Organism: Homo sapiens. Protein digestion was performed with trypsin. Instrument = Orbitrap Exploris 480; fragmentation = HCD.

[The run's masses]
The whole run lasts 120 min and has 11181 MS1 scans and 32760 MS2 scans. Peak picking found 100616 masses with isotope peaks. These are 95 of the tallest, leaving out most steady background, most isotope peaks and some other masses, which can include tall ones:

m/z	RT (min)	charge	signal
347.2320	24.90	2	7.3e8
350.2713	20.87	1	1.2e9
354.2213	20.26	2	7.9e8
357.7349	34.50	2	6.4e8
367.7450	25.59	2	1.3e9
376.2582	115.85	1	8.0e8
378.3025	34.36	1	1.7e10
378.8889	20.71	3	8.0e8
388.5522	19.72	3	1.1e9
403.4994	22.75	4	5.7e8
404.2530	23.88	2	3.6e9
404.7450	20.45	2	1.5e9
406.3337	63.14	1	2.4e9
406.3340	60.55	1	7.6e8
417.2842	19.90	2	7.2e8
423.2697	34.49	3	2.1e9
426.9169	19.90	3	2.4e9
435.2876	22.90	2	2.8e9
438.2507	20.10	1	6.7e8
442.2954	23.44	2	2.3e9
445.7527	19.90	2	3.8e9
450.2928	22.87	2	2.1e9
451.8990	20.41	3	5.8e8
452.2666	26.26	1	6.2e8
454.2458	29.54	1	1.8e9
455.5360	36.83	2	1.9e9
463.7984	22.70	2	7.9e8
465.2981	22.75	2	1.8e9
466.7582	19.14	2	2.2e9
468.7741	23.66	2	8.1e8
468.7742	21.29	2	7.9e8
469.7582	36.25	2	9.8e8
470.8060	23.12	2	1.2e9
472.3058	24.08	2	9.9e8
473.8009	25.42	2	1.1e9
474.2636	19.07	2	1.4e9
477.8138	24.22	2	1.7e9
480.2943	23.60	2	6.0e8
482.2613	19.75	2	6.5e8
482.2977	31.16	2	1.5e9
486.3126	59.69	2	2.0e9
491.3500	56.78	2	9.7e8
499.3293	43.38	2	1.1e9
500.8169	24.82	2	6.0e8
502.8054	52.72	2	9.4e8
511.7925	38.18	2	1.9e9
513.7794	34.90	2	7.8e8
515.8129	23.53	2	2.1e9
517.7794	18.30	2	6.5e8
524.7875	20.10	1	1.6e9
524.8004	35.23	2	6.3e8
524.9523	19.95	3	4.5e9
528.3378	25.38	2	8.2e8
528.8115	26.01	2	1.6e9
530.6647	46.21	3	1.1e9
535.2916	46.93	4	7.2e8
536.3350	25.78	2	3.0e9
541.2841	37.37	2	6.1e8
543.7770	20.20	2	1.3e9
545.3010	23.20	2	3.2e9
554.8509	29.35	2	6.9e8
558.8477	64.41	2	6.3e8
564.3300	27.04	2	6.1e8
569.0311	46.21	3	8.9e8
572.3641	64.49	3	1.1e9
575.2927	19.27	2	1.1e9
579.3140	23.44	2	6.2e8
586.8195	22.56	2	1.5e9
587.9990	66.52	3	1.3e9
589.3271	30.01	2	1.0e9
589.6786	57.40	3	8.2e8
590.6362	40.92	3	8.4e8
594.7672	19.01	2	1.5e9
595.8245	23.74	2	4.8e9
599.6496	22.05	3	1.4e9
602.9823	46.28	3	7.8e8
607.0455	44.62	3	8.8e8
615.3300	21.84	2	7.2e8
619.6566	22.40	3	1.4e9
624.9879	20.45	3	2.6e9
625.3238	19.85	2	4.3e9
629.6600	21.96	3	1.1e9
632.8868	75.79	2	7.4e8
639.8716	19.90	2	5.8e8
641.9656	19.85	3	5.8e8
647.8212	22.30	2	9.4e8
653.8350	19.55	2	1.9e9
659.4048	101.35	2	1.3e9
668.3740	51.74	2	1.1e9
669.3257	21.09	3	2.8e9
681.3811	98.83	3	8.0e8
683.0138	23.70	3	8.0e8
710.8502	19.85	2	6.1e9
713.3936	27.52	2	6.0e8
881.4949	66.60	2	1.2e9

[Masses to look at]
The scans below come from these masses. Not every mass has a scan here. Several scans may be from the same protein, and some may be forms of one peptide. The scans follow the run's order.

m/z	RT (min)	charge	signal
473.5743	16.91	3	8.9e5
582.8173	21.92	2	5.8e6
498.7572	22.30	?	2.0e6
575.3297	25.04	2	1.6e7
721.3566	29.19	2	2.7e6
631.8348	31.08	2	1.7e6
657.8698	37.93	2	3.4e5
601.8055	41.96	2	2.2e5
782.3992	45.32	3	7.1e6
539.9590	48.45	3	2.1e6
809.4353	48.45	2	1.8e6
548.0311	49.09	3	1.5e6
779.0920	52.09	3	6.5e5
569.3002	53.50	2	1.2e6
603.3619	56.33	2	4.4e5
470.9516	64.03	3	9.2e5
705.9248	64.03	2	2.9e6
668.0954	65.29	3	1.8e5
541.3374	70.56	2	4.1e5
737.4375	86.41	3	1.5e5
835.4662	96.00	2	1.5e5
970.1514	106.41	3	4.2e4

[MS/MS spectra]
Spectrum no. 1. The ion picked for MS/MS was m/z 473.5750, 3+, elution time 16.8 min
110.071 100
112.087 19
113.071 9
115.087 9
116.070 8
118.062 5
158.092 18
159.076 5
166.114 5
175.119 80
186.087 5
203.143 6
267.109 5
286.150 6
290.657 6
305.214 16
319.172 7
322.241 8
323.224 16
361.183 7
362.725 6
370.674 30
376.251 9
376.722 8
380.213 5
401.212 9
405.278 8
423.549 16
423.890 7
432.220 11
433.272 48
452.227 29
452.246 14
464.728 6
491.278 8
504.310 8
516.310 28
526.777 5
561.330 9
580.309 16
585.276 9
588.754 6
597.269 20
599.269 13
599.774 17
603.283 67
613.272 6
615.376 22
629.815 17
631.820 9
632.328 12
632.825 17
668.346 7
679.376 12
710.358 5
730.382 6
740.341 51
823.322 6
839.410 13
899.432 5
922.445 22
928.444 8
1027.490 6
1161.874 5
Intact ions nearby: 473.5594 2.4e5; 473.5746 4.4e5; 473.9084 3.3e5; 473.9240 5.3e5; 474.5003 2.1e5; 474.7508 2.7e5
Fragment assignments: y1 +R 175.12, y5 603.28, y6 +H 740.34, y6^2 370.67, y7 +V 839.41, b1 +[+304.2071]-Q 433.27, b2 +M[+15.9949] 580.31, b3 +V 679.38, y1-17 158.09, y2-17 286.15, y5-18 585.28, y8-64 922.45, b2-64 516.31, b3-64 615.38, b5-17 928.44, b5-17^2 464.73, a1 405.28, p-64^3 452.25, internal-HE 267.11, Imm-H 110.07, Imm-R-17 112.09, tag ion 305.21
Putative peptide: [+304.2071]-QM[+15.9949]VHEGNQR
Estimated probability: 99%
Competing matches: nothing close
Protein: Nesprin-1 (SYNE1, Q8NF91) (or a close relative)

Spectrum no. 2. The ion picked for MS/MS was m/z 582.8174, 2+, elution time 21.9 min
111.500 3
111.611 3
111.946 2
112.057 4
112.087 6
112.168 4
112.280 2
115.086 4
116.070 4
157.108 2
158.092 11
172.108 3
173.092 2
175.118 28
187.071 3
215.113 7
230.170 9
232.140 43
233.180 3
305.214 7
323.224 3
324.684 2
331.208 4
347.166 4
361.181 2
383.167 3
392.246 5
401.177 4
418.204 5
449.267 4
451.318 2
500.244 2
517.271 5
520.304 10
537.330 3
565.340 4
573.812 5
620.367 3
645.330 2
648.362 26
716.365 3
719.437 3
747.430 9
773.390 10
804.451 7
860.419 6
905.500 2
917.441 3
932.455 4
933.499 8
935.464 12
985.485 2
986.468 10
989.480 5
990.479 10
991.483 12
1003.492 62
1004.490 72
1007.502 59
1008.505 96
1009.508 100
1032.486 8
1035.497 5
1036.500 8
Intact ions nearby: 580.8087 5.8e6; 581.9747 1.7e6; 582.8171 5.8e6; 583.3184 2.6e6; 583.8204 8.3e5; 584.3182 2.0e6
Fragment assignments: y1 +R 175.12, y2 +G 232.14, y3 +E 361.18, y4 +G 418.20, y5 +V 517.27, y6 +Q 645.33, y7 +A 716.37, y8 +G 773.39, b1 +[+304.2071]-S 392.25, b2 +G 449.27, b3 +A 520.30, b4 +Q 648.36, b5 +V 747.43, b6 +G 804.45, b7 +E 933.50, y1-18 157.11, y1-17 158.09, y2-17 215.11, y4-17 401.18, y5-17 500.24, a4 620.37, a5 719.44, a7 905.50, p-18^2 573.81, Imm-R-17 112.09, tag ion 305.21
Putative peptide: [+304.2071]-SGAQVGEGR
Estimated probability: 99%
Competing matches: nothing close
Protein: Lysyl oxidase homolog 4 (LOXL4, Q96JB6)

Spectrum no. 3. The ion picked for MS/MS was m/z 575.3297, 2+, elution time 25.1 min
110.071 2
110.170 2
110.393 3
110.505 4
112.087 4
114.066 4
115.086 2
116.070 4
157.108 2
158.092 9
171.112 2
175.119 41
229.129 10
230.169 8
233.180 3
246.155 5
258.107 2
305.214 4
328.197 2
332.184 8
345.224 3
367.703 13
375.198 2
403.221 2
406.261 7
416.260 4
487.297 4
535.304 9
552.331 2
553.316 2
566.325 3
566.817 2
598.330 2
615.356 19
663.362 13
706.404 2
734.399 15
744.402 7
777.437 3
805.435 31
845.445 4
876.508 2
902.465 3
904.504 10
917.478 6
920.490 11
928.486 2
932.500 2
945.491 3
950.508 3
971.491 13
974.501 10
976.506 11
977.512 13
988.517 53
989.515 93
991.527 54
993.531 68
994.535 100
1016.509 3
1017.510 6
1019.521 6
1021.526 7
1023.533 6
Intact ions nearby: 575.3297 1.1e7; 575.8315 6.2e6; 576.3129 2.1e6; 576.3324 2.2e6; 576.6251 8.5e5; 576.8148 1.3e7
Fragment assignments: y1 +R 175.12, y2 +A 246.16, y3 +V 345.22, y4 +A 416.26, y5 +A 487.30, y6 +Q 615.36, y7 +E 744.40, b1 +[+304.2071]-T 406.26, b2 +E 535.30, b3 +Q 663.36, b4 +A 734.40, b5 +A 805.44, b6 +V 904.50, y1-18 157.11, y1-17 158.09, y2-17 229.13, y3-17 328.20, y6-17 598.33, a4 706.40, a5 777.44, a6 876.51, p-18^2 566.33, p-17^2 566.82, Imm-R-17 112.09, tag ion 305.21
Putative peptide: [+304.2071]-TEQAAVAR
Estimated probability: 99%
Competing matches: nothing close
Protein: Coagulation factor XII (F12, P00748)

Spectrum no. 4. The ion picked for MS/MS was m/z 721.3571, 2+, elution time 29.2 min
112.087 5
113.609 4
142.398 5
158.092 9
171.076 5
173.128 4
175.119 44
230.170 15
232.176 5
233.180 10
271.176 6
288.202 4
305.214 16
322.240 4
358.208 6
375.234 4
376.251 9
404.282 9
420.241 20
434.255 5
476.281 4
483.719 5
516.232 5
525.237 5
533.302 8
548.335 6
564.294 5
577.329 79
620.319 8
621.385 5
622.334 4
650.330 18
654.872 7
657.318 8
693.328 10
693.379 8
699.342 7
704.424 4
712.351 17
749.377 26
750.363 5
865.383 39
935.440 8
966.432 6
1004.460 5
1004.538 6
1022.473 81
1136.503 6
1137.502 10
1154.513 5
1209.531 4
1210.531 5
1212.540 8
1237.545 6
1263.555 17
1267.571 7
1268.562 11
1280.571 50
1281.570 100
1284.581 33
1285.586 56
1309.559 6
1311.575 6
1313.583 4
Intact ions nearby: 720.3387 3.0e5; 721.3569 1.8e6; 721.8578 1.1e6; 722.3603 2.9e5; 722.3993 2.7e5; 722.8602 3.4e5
Fragment assignments: y1 +R 175.12, y2 +L 288.20, y3 +S 375.23, y4 +T 476.28, y5 +T 577.33, y7 +GD 749.38, y9 +GE 935.44, y10 +S 1022.47, b1 +[+304.2071]-D 420.24, b3 +SG 564.29, b5 +EG 750.36, b6 +D 865.38, b7 +T 966.43, b9 +TS 1154.51, y1-17 158.09, y2-17 271.18, y3-17 358.21, y10-18 1004.46, b9-18 1136.50, p-18^2 712.35, Imm-R-17 112.09, tag ion 305.21
Putative peptide: [+304.2071]-DSGEGDTTSLR
Estimated probability: 99%
Competing matches: nothing close
Protein: Ankyrin-1 (ANK1, P16157)

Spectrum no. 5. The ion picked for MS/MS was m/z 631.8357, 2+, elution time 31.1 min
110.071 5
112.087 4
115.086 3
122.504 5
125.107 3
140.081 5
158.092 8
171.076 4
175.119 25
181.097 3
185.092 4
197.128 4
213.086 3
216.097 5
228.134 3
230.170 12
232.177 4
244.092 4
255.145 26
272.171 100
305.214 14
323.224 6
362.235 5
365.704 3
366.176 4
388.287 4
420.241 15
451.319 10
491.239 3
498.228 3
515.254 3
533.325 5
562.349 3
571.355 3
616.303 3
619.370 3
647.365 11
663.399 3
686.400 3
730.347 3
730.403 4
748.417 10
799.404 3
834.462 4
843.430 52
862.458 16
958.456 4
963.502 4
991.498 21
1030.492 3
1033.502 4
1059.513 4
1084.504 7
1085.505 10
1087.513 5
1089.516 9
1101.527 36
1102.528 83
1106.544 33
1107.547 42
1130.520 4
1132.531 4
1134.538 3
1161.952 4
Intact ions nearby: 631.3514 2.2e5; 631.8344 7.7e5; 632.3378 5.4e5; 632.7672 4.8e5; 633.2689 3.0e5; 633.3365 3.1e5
Fragment assignments: y1 +R 175.12, y2 +P 272.17, y4 +NE 515.25, y5 +T 616.30, y6 +N 730.35, y7 +L 843.43, b1 +[+304.2071]-D 420.24, b2 +L 533.33, b3 +N 647.37, b4 +T 748.42, b5 +N 862.46, b6 +E 991.50, y1-17 158.09, y2-17 255.15, y4-17 498.23, b4-18 730.40, a3 619.37, a5 834.46, a6 963.50, internal-NT 216.10, internal-LN 228.13, internal-NE 244.09, Imm-R-17 112.09, tag ion 305.21
Putative peptide: [+304.2071]-DLNTNEPR
Estimated probability: 99%
Competing matches: nothing close
Protein: Spectrin alpha chain, erythrocytic 1 (SPTA1, P02549)

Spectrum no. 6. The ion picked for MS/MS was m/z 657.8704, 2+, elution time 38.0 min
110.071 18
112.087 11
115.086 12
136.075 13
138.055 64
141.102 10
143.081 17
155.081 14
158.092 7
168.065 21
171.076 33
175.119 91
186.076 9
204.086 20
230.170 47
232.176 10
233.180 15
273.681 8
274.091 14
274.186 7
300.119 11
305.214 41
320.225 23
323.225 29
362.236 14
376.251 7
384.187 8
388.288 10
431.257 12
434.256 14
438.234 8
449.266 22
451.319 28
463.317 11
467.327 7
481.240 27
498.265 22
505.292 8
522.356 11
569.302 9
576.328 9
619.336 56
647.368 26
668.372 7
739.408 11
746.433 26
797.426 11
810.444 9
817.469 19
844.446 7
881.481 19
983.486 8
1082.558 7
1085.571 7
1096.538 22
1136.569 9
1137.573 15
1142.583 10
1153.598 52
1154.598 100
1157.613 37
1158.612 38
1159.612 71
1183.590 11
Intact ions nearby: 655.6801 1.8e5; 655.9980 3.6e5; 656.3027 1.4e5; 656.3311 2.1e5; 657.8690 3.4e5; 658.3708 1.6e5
Fragment assignments: y1 +R 175.12, y4 +PPE 498.27, y5 +A 569.30, y6 +V 668.37, y7 +A 739.41, y8 +A 810.44, y9 +A 881.48, b1 +[+304.2071]-E 434.26, b2 +A 505.29, b3 +A 576.33, b4 +A 647.37, b5 +V 746.43, b6 +A 817.47, y1-17 158.09, y3-17 384.19, y4-17 481.24, Imm-R-17 112.09, tag ion 305.21
Putative peptide: [+304.2071]-EAAAVAPPER
Estimated probability: 99%
Competing matches: nothing close
Protein: Neurabin-2 (PPP1R9B, Q96SB3)

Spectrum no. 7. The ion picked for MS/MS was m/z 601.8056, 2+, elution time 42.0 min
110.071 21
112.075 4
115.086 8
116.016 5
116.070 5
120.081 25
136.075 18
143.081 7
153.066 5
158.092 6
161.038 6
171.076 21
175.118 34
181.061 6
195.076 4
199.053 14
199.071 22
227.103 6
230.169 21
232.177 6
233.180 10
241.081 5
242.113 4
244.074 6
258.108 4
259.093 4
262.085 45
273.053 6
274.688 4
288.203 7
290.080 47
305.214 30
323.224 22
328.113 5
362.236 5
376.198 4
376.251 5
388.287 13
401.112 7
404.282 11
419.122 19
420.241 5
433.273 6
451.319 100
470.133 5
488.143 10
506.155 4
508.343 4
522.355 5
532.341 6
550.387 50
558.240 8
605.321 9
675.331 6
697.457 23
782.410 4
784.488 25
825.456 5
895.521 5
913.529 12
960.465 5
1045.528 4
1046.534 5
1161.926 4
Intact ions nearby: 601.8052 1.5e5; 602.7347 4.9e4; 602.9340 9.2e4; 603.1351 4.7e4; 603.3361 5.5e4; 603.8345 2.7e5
Fragment assignments: y1 +K[+304.2071] 451.32, y2 +V 550.39, y3 +F 697.46, y4 +S 784.49, y5 +E 913.53, b2 +C[+57.0215]E 290.08, b3 +E 419.12, b4 +S 506.16, y5-18 895.52, b3-18 401.11, b4-18 488.14, a2 262.09, internal-EE-18 241.08, internal-EE 259.09, Imm-F 120.08, tag ion 305.21
Putative peptide: C[+57.0215]EESFVK[+304.2071]
Estimated probability: 99%
Competing matches: nothing close
Protein: Complement decay-accelerating factor (CD55, P08174) (or a close relative)

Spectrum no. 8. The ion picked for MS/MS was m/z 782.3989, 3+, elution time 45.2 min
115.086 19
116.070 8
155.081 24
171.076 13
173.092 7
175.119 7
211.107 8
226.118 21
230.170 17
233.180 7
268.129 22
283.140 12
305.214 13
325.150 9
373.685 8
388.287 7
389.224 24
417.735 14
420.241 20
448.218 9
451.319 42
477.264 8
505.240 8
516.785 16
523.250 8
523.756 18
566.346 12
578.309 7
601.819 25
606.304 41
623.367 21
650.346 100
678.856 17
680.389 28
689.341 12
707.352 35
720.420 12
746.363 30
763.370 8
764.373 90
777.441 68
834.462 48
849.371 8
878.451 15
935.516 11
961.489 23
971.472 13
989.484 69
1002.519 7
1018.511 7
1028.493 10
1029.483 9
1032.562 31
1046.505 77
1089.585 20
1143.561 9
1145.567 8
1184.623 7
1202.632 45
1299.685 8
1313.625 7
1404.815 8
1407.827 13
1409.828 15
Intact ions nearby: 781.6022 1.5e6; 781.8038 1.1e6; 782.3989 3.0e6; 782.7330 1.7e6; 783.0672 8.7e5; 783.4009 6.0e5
Fragment assignments: y1 +K[+304.2071] 451.32, y7 1032.56, y7^2 516.79, y9 +GP[+15.9949] 1202.63, y9^2 601.82, y10 +P 1299.69, y10^2 650.35, b3 +[+304.2071]-GES 578.31, b8 1046.51, b9 +P 1143.56, b11 +GP[+15.9949] 1313.63, b8-18 1028.49, b8-17 1029.48, a8 1018.51, internal-PGP[+15.9949] 268.13, internal-GQP 283.14, tag ion 305.21
Putative peptide: [+304.2071]-GESGP[+15.9949]P[+15.9949]GQPGP[+15.9949]QGP[+15.9949]P[+15.9949]GP[+15.9949]K[+304.2071]
Estimated probability: 20%
Competing matches: [+304.2071]-GESGP[+15.9949]P[+15.9949]GQPP[+15.9949]GQGP[+15.9949]P[+15.9949]GP[+15.9949]K[+304.2071] - 10%
The order of two neighbouring residues is in doubt.
Protein: Collagen alpha-1(XXV) chain (COL25A1, Q9BXS0), if the peptide is right

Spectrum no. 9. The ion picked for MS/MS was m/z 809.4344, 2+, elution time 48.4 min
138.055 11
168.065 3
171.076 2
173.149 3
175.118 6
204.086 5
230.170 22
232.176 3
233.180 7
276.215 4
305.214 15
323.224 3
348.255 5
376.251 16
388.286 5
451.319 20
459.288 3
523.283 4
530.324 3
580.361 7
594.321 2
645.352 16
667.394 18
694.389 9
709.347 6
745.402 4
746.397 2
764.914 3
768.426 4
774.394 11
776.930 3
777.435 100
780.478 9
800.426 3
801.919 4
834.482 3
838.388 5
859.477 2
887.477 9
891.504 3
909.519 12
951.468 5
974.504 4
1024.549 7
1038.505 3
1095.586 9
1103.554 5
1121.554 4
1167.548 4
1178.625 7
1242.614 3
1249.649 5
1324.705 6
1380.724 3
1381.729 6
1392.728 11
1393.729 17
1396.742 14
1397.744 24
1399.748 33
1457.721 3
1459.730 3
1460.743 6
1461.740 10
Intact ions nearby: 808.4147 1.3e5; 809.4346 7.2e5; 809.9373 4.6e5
Fragment assignments: y1 +K[+304.2071] 451.32, y2 +E 580.36, y3 +S 667.39, y4 +L 780.48, y5 +E 909.52, y6 +D 1024.55, y7 +A 1095.59, y8 +M[+15.9949] 1242.61, b1 +[+304.2071]-A 376.25, b2 +M[+15.9949] 523.28, b3 +A 594.32, b4 +D 709.35, b5 +E 838.39, b6 +L 951.47, b7 +S 1038.51, b8 +E 1167.55, y5-18 891.50, y8-64 1178.63, b2-64 459.29, b3-64 530.32, b4-64 645.35, b5-64 774.39, b6-64 887.48, b7-64 974.50, b8-64 1103.55, a1 348.26, p-64^2 777.44, p-18^2 800.43, tag ion 305.21
Putative peptide: [+304.2071]-AM[+15.9949]ADELSEK[+304.2071]
Estimated probability: 99%
Competing matches: nothing close
Protein: Caveolin-1 (CAV1, Q03135)

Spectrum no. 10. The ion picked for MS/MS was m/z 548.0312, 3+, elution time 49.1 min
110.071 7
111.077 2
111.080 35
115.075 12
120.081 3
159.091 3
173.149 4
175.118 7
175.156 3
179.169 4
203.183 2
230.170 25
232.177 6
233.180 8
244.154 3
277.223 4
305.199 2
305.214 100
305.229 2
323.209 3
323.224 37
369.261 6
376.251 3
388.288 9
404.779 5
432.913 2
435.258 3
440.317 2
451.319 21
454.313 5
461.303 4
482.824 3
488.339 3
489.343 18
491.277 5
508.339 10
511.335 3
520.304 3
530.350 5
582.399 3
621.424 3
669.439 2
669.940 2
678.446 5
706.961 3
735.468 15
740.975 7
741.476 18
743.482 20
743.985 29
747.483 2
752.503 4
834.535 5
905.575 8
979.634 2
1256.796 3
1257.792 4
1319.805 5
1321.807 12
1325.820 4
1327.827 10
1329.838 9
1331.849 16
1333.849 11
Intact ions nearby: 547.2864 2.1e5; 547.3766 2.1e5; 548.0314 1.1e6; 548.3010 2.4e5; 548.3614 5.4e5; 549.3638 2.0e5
Fragment assignments: y1 +K[+304.2071] 451.32, y2 +G 508.34, y3 +L 621.42, y4 +G 678.45, y5 +G 735.47, y6 +V 834.54, y7 +A 905.58, b1^2 +[+304.2071]-K[+304.2071] 369.26, b2^2 +A 404.78, b3^2 +V 454.31, b4^2 +G 482.82, b5^2 +G 511.34, tag ion 305.21
Putative peptide: [+304.2071]-K[+304.2071]AVGGLGK[+304.2071]
Estimated probability: 99%
Competing matches: nothing close
Protein: Dermcidin (DCD, P81605), a common contaminant

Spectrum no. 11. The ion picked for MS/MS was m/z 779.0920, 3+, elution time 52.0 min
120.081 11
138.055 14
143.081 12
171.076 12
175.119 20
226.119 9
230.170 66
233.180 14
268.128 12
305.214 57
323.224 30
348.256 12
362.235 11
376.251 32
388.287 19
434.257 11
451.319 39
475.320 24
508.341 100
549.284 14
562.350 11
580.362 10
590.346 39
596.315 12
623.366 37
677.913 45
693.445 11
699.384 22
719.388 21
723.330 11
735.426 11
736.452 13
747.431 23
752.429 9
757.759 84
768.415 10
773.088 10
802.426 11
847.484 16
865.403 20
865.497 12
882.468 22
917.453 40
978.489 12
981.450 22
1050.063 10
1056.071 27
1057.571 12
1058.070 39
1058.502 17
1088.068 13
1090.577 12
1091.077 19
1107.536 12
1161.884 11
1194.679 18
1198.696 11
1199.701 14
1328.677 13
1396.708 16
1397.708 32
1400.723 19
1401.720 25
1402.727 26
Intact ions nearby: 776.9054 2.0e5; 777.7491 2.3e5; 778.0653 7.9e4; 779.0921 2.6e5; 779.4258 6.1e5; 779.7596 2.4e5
Fragment assignments: y1 +K[+304.2071] 451.32, y2 +G 508.34, y3 +N[+0.9840] 623.37, y4 +L 736.45, y5 +E 865.50, y7^2 +GK[+304.2071] 677.91, y8^2 +N[+0.9840] 735.43, b1 +[+304.2071]-A 376.25, b2 +V 475.32, b3 +D 590.35, b4 +E 719.39, b6 +M[+15.9949]N[+0.9840] 981.45, y5-18 847.48, b5-64 802.43, b6-64 917.45, a1 348.26, a3 562.35, p-64^3 757.76, p-18^3 773.09, tag ion 305.21
Putative peptide: [+304.2071]-AVDEM[+15.9949]N[+0.9840]GK[+304.2071]ELN[+0.9840]GK[+304.2071]
Estimated probability: 99%
Competing matches: nothing close
Protein: Polyadenylate-binding protein 1 (PABPC1, P11940) (or a close relative)

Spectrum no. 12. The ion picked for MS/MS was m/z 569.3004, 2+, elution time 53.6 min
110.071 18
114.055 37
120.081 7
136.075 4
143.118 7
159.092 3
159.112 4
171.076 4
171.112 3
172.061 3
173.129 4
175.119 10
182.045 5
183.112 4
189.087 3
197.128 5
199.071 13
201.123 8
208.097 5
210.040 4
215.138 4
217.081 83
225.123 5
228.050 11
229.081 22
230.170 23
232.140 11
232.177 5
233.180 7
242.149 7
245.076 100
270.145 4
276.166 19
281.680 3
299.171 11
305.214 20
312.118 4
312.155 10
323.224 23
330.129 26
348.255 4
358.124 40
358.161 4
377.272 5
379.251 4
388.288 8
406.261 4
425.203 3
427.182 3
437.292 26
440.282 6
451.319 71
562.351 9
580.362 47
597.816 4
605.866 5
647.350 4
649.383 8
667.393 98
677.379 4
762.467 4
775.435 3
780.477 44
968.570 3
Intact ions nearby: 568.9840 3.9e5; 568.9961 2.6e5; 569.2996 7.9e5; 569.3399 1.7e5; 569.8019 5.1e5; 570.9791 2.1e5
Relative to scan 9, this peptide measures about 480.27 Da lighter. Shared peaks include scan 9's y1, y2, y3 and y4. Shifted by that mass: scan 9's b3 to 114.06 (b1 here), b4 to 229.08 (b2 here), b5 to 358.12 (b3 here).
Fragment assignments: y1 +K[+304.2071] 451.32, y2 +E 580.36, y3 +S 667.39, y4 +L 780.48, b1 +[+42.0106]-A 114.06, b2 +D 229.08, b3 +E 358.12, y2-18 562.35, y3-18 649.38, y4-18 762.47, a3 330.13, internal-LS-28 173.13, internal-LS-18 183.11, internal-SE-28 189.09, internal-SE-18 199.07, internal-LS 201.12, internal-SE 217.08, internal-DE 245.08, internal-DEL 358.16, tag ion 305.21
Putative peptide: [+42.0106]-ADELSEK[+304.2071]
Estimated probability: 99%
Competing matches: nothing close
Protein: Caveolin-1 (CAV1, Q03135)

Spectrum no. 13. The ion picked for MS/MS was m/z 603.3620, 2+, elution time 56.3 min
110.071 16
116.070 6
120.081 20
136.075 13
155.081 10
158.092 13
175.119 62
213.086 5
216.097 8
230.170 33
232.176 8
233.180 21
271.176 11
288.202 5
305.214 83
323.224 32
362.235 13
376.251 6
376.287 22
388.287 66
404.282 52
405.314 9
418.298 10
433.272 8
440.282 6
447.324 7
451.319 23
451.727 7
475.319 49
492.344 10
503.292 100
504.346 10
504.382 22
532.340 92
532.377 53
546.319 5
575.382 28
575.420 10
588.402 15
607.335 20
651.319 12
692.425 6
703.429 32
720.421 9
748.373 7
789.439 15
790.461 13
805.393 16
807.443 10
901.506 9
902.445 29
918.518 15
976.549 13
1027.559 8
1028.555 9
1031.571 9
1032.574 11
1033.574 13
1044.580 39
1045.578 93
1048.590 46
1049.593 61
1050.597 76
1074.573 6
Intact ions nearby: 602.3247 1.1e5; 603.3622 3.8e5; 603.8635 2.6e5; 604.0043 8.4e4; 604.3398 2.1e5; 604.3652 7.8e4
Fragment assignments: y1 +R 175.12, y2 +I 288.20, y4 +SQ 503.29, b1 +[+304.2071]-G 362.24, b2 +I 475.32, b3 +I 588.40, b4 +D 703.43, b5 +S 790.46, b6 +Q 918.52, y1-17 158.09, y2-17 271.18, a2 447.32, tag ion 305.21
Putative peptide: [+304.2071]-GIIDSQIR
Estimated probability: 99%
Competing matches: nothing close
Protein: Nesprin-1 (SYNE1, Q8NF91)

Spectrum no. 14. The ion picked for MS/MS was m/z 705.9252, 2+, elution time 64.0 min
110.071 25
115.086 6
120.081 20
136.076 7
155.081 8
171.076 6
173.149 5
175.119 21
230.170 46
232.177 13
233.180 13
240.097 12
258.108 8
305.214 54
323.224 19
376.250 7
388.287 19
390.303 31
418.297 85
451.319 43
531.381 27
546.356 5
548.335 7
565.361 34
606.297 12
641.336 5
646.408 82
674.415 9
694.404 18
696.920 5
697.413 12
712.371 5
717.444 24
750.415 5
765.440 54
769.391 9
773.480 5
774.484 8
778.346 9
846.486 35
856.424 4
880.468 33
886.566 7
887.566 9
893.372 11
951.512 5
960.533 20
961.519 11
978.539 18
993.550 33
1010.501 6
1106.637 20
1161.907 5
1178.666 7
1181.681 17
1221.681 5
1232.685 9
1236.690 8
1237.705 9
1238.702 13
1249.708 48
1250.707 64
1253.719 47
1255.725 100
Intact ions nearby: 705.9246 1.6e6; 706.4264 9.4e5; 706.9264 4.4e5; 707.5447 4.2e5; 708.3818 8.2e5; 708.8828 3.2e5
Fragment assignments: y1 +K[+304.2071] 451.32, y2 +N 565.36, y3 +E 694.40, y4 +A 765.44, y5 +D 880.47, y6 +L 993.55, b1 +[+304.2071]-L 418.30, b2 +L 531.38, b3 +D 646.41, b4 +A 717.44, b5 +E 846.49, b6 +N 960.53, y2-17 548.34, a1 390.30, p-18^2 696.92, p-17^2 697.41, tag ion 305.21
Putative peptide: [+304.2071]-LLDAENK[+304.2071]
Estimated probability: 99%
Competing matches: nothing close
Protein: Beta-glucuronidase (GUSB, P08236)

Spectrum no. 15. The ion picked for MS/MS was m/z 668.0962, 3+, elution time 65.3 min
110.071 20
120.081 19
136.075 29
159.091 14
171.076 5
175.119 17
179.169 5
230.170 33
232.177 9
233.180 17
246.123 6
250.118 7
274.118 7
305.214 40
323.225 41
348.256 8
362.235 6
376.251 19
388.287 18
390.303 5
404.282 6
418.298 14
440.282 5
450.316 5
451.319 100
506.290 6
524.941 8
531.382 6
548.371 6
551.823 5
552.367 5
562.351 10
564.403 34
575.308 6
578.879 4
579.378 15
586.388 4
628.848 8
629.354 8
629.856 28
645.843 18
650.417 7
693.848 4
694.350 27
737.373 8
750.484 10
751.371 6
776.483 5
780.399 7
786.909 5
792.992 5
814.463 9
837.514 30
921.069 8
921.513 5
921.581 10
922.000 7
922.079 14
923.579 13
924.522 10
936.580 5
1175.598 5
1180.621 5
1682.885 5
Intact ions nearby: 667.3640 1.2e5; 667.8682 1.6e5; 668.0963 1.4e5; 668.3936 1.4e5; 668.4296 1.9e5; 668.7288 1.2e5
Fragment assignments: y1 +K[+304.2071] 451.32, y2 +T 552.37, y5^2 +K[+304.2071]TA 578.88, y9^2 792.99, b1 +[+304.2071]-I 418.30, b2 +I 531.38, b9^2 776.48, a1 390.30, tag ion 305.21
Putative peptide: [+304.2071]-IITVDK[+304.2071]TATK[+304.2071]
Estimated probability: 95%
Competing matches: nothing close
Protein: Spectrin alpha chain, erythrocytic 1 (SPTA1, P02549)

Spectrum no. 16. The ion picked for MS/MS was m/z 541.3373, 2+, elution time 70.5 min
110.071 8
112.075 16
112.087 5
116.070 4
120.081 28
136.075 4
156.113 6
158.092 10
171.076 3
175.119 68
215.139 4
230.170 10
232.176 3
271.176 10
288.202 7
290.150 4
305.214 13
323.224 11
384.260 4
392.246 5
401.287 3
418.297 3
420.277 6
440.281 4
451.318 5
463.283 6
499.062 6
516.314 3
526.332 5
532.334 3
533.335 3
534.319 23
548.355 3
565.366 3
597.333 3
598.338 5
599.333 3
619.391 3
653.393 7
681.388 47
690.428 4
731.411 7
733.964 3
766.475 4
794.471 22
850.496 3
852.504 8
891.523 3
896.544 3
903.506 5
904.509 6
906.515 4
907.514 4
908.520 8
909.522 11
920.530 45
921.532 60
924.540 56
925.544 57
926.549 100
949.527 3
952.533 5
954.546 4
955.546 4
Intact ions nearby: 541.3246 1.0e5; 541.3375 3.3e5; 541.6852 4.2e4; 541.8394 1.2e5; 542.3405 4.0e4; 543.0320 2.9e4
Fragment assignments: y1 +R 175.12, y2 +L 288.20, y3 +L 401.29, y4 +F 548.36, y5 +A 619.39, y6 +A 690.43, b1 +[+304.2071]-S 392.25, b2 +A 463.28, b3 +A 534.32, b4 +F 681.39, b5 +L 794.47, y1-17 158.09, y2-17 271.18, y3-17 384.26, b3-18 516.31, a4 653.39, a5 766.48, p-18^2 532.33, internal-AAF 290.15, Imm-R-17 112.09, Imm-F 120.08, tag ion 305.21
Putative peptide: [+304.2071]-SAAFLLR
Estimated probability: 99%
Competing matches: nothing close
Protein: Beta-glucuronidase (GUSB, P08236) (or a close relative)

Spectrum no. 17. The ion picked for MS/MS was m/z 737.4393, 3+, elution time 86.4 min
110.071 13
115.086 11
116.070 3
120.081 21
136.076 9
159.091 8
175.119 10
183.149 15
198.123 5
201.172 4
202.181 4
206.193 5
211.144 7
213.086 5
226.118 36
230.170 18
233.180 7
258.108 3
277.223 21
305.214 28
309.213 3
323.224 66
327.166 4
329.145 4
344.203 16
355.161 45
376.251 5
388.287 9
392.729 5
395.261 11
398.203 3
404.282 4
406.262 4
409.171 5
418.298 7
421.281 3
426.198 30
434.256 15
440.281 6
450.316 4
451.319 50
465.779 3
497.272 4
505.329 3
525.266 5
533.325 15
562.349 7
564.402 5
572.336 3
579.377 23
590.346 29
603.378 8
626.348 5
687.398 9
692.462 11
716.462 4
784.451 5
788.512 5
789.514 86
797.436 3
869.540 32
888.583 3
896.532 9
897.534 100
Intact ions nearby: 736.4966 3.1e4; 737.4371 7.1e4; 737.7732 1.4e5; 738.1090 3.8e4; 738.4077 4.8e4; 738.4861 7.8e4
Fragment assignments: y1 +K[+304.2071] 451.32, y2 +Q 579.38, y3 +L 692.46, y4 +P 789.51, y4^2 395.26, y5 +V 888.58, b1 +[+304.2071]-E 434.26, b2 +V 533.33, b3 +G 590.35, b4 +P 687.40, b5 +P 784.45, b6 +L 897.53, b3-18 572.34, a1 406.26, a2 505.33, a3 562.35, a6 869.54, internal-PL-28 183.15, internal-PQ-28 198.12, internal-PL 211.14, internal-PQ 226.12, internal-QE 258.11, internal-QEA 329.15, internal-PQE 355.16, internal-PQEA 426.20, internal-PQEAV 525.27, tag ion 305.21
Putative peptide: [+304.2071]-EVGPPLPQEAVPLQK[+304.2071]
Estimated probability: 99%
Competing matches: nothing close
Protein: Extracellular matrix protein 1 (ECM1, Q16610)

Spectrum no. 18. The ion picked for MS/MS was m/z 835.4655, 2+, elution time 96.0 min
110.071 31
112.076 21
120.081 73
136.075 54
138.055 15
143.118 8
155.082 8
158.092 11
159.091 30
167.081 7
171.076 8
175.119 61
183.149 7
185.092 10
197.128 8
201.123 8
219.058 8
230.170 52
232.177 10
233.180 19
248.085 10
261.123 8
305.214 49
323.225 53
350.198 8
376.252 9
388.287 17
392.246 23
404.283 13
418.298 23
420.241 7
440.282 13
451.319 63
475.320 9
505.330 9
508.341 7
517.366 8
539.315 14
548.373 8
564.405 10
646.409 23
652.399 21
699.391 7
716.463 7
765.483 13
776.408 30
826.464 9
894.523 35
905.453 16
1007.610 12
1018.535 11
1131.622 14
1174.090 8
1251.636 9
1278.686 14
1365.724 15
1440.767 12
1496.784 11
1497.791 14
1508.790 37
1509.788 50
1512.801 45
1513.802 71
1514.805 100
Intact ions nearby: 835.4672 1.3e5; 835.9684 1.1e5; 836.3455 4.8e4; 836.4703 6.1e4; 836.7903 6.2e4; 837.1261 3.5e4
Fragment assignments: y1 +R 175.12, y6 776.41, y7 +E 905.45, y8 +I 1018.54, y9 +L 1131.62, y10 +F 1278.69, b1 +[+304.2071]-S 392.25, b2 +F 539.32, b3 +L 652.40, b4 +I 765.48, b5 +E 894.52, b6 +I 1007.61, y1-17 158.09, p-18^2 826.46, Imm-F 120.08, tag ion 305.21
Putative peptide: [+304.2071]-SFLIEIQC[+57.0215]ISR
Estimated probability: 99%
Competing matches: nothing close
Protein: Caveolin-1 (CAV1, Q03135)

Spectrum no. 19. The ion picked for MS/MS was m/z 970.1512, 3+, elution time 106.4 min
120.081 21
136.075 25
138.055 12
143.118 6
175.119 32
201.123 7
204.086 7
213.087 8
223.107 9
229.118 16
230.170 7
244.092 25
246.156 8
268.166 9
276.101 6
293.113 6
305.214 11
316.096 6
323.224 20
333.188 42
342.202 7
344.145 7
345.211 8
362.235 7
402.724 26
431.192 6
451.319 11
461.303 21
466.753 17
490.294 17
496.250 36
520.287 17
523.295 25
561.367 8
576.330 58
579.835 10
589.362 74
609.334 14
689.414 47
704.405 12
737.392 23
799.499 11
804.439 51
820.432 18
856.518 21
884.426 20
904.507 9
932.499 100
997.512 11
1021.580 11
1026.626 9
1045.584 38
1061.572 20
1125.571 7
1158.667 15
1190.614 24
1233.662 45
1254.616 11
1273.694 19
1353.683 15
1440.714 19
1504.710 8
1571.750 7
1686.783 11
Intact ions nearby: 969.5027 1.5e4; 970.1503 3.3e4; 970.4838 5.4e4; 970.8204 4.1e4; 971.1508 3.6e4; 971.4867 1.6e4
Fragment assignments: y1 +R 175.12, y2 +A 246.16, y3 +S 333.19, y4 +Y 496.25, y5 +L 609.33, y6 +Q 737.39, y7 +M[+15.9949] 884.43, y8 +L 997.51, y9 +Q 1125.57, y10 +E 1254.62, y12 +SY 1504.71, b1 +[+304.2071]-G 362.24, b2 +V 461.30, b3 +D 576.33, b4 +L 689.41, b5 +D 804.44, b6 +Q 932.50, b7 +L 1045.58, b8 +L 1158.67, b9 +D 1273.69, y7-64 820.43, y9-64 1061.57, y10-64 1190.61, y11-64 1353.68, y12-64 1440.71, y13-64 1571.75, y14-64 1686.78, a6 904.51, internal-DL-28 201.12, internal-DL 229.12, internal-DQ 244.09, internal-M[+15.9949]Q 276.10, internal-YE 293.11, internal-LLD 342.20, internal-DLD 344.15, Imm-Y 136.08, tag ion 305.21
Putative peptide: [+304.2071]-GVDLDQLLDMSYEQLM[+15.9949]QLYSAR
Estimated probability: 99%
Competing matches: nothing close
Protein: Small ribosomal subunit protein uS19 (RPS15, P62841)

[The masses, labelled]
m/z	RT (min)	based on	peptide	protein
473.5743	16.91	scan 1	[+304.2071]-QM[+15.9949]VHEGNQR	SYNE1 (or a close relative)
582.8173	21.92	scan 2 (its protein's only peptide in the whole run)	[+304.2071]-SGAQVGEGR	LOXL4 (rests on one peptide)
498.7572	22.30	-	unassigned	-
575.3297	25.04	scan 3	[+304.2071]-TEQAAVAR	F12
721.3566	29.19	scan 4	[+304.2071]-DSGEGDTTSLR	ANK1
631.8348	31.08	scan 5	[+304.2071]-DLNTNEPR	SPTA1
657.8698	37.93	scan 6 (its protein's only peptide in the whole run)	[+304.2071]-EAAAVAPPER	PPP1R9B (rests on one peptide)
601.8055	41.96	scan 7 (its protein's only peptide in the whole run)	C[+57.0215]EESFVK[+304.2071]	CD55 (or a close relative) (rests on one peptide)
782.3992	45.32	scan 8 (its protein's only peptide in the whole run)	[+304.2071]-GESGP[+15.9949]P[+15.9949]GQPGP[+15.9949]QGP[+15.9949]P[+15.9949]GP[+15.9949]K[+304.2071] (only a guess)	COL25A1, if the peptide is right (rests on one peptide)
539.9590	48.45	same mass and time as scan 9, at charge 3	[+304.2071]-AM[+15.9949]ADELSEK[+304.2071]	CAV1
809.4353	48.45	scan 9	[+304.2071]-AM[+15.9949]ADELSEK[+304.2071]	CAV1
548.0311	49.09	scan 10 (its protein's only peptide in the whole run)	[+304.2071]-K[+304.2071]AVGGLGK[+304.2071]	DCD, a contaminant (rests on one peptide)
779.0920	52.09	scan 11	[+304.2071]-AVDEM[+15.9949]N[+0.9840]GK[+304.2071]ELN[+0.9840]GK[+304.2071]	PABPC1 (or a close relative)
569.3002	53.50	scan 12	[+42.0106]-ADELSEK[+304.2071]	CAV1
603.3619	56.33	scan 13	[+304.2071]-GIIDSQIR	SYNE1
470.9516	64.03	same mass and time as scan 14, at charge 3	[+304.2071]-LLDAENK[+304.2071]	GUSB
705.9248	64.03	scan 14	[+304.2071]-LLDAENK[+304.2071]	GUSB
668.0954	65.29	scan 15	[+304.2071]-IITVDK[+304.2071]TATK[+304.2071]	SPTA1
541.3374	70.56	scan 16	[+304.2071]-SAAFLLR	GUSB (or a close relative)
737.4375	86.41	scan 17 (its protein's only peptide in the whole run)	[+304.2071]-EVGPPLPQEAVPLQK[+304.2071]	ECM1 (rests on one peptide)
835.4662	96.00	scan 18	[+304.2071]-SFLIEIQC[+57.0215]ISR	CAV1
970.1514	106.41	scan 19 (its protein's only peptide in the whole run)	[+304.2071]-GVDLDQLLDMSYEQLM[+15.9949]QLYSAR	RPS15 (rests on one peptide)

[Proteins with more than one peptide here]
- Scans 1 and 13: 2 peptides of Nesprin-1 (SYNE1, Q8NF91). These scans cover residues 7556-7563 and 8080-8088 of its 8797 residues. 1 of the peptides could also come from a close relative.
- Scans 5 and 15: 2 peptides of Spectrin alpha chain, erythrocytic 1 (SPTA1, P02549). These scans cover residues 532-541 and 1126-1133 of its 2419 residues.
- Scans 9, 12 and 18: 3 peptides of Caveolin-1 (CAV1, Q03135). These scans cover residues 31-39 and 136-146 of its 178 residues.
- Scans 14 and 16: 2 peptides of Beta-glucuronidase (GUSB, P08236). These scans cover residues 262-268 and 617-623 of its 651 residues. 1 of the peptides could also come from a close relative.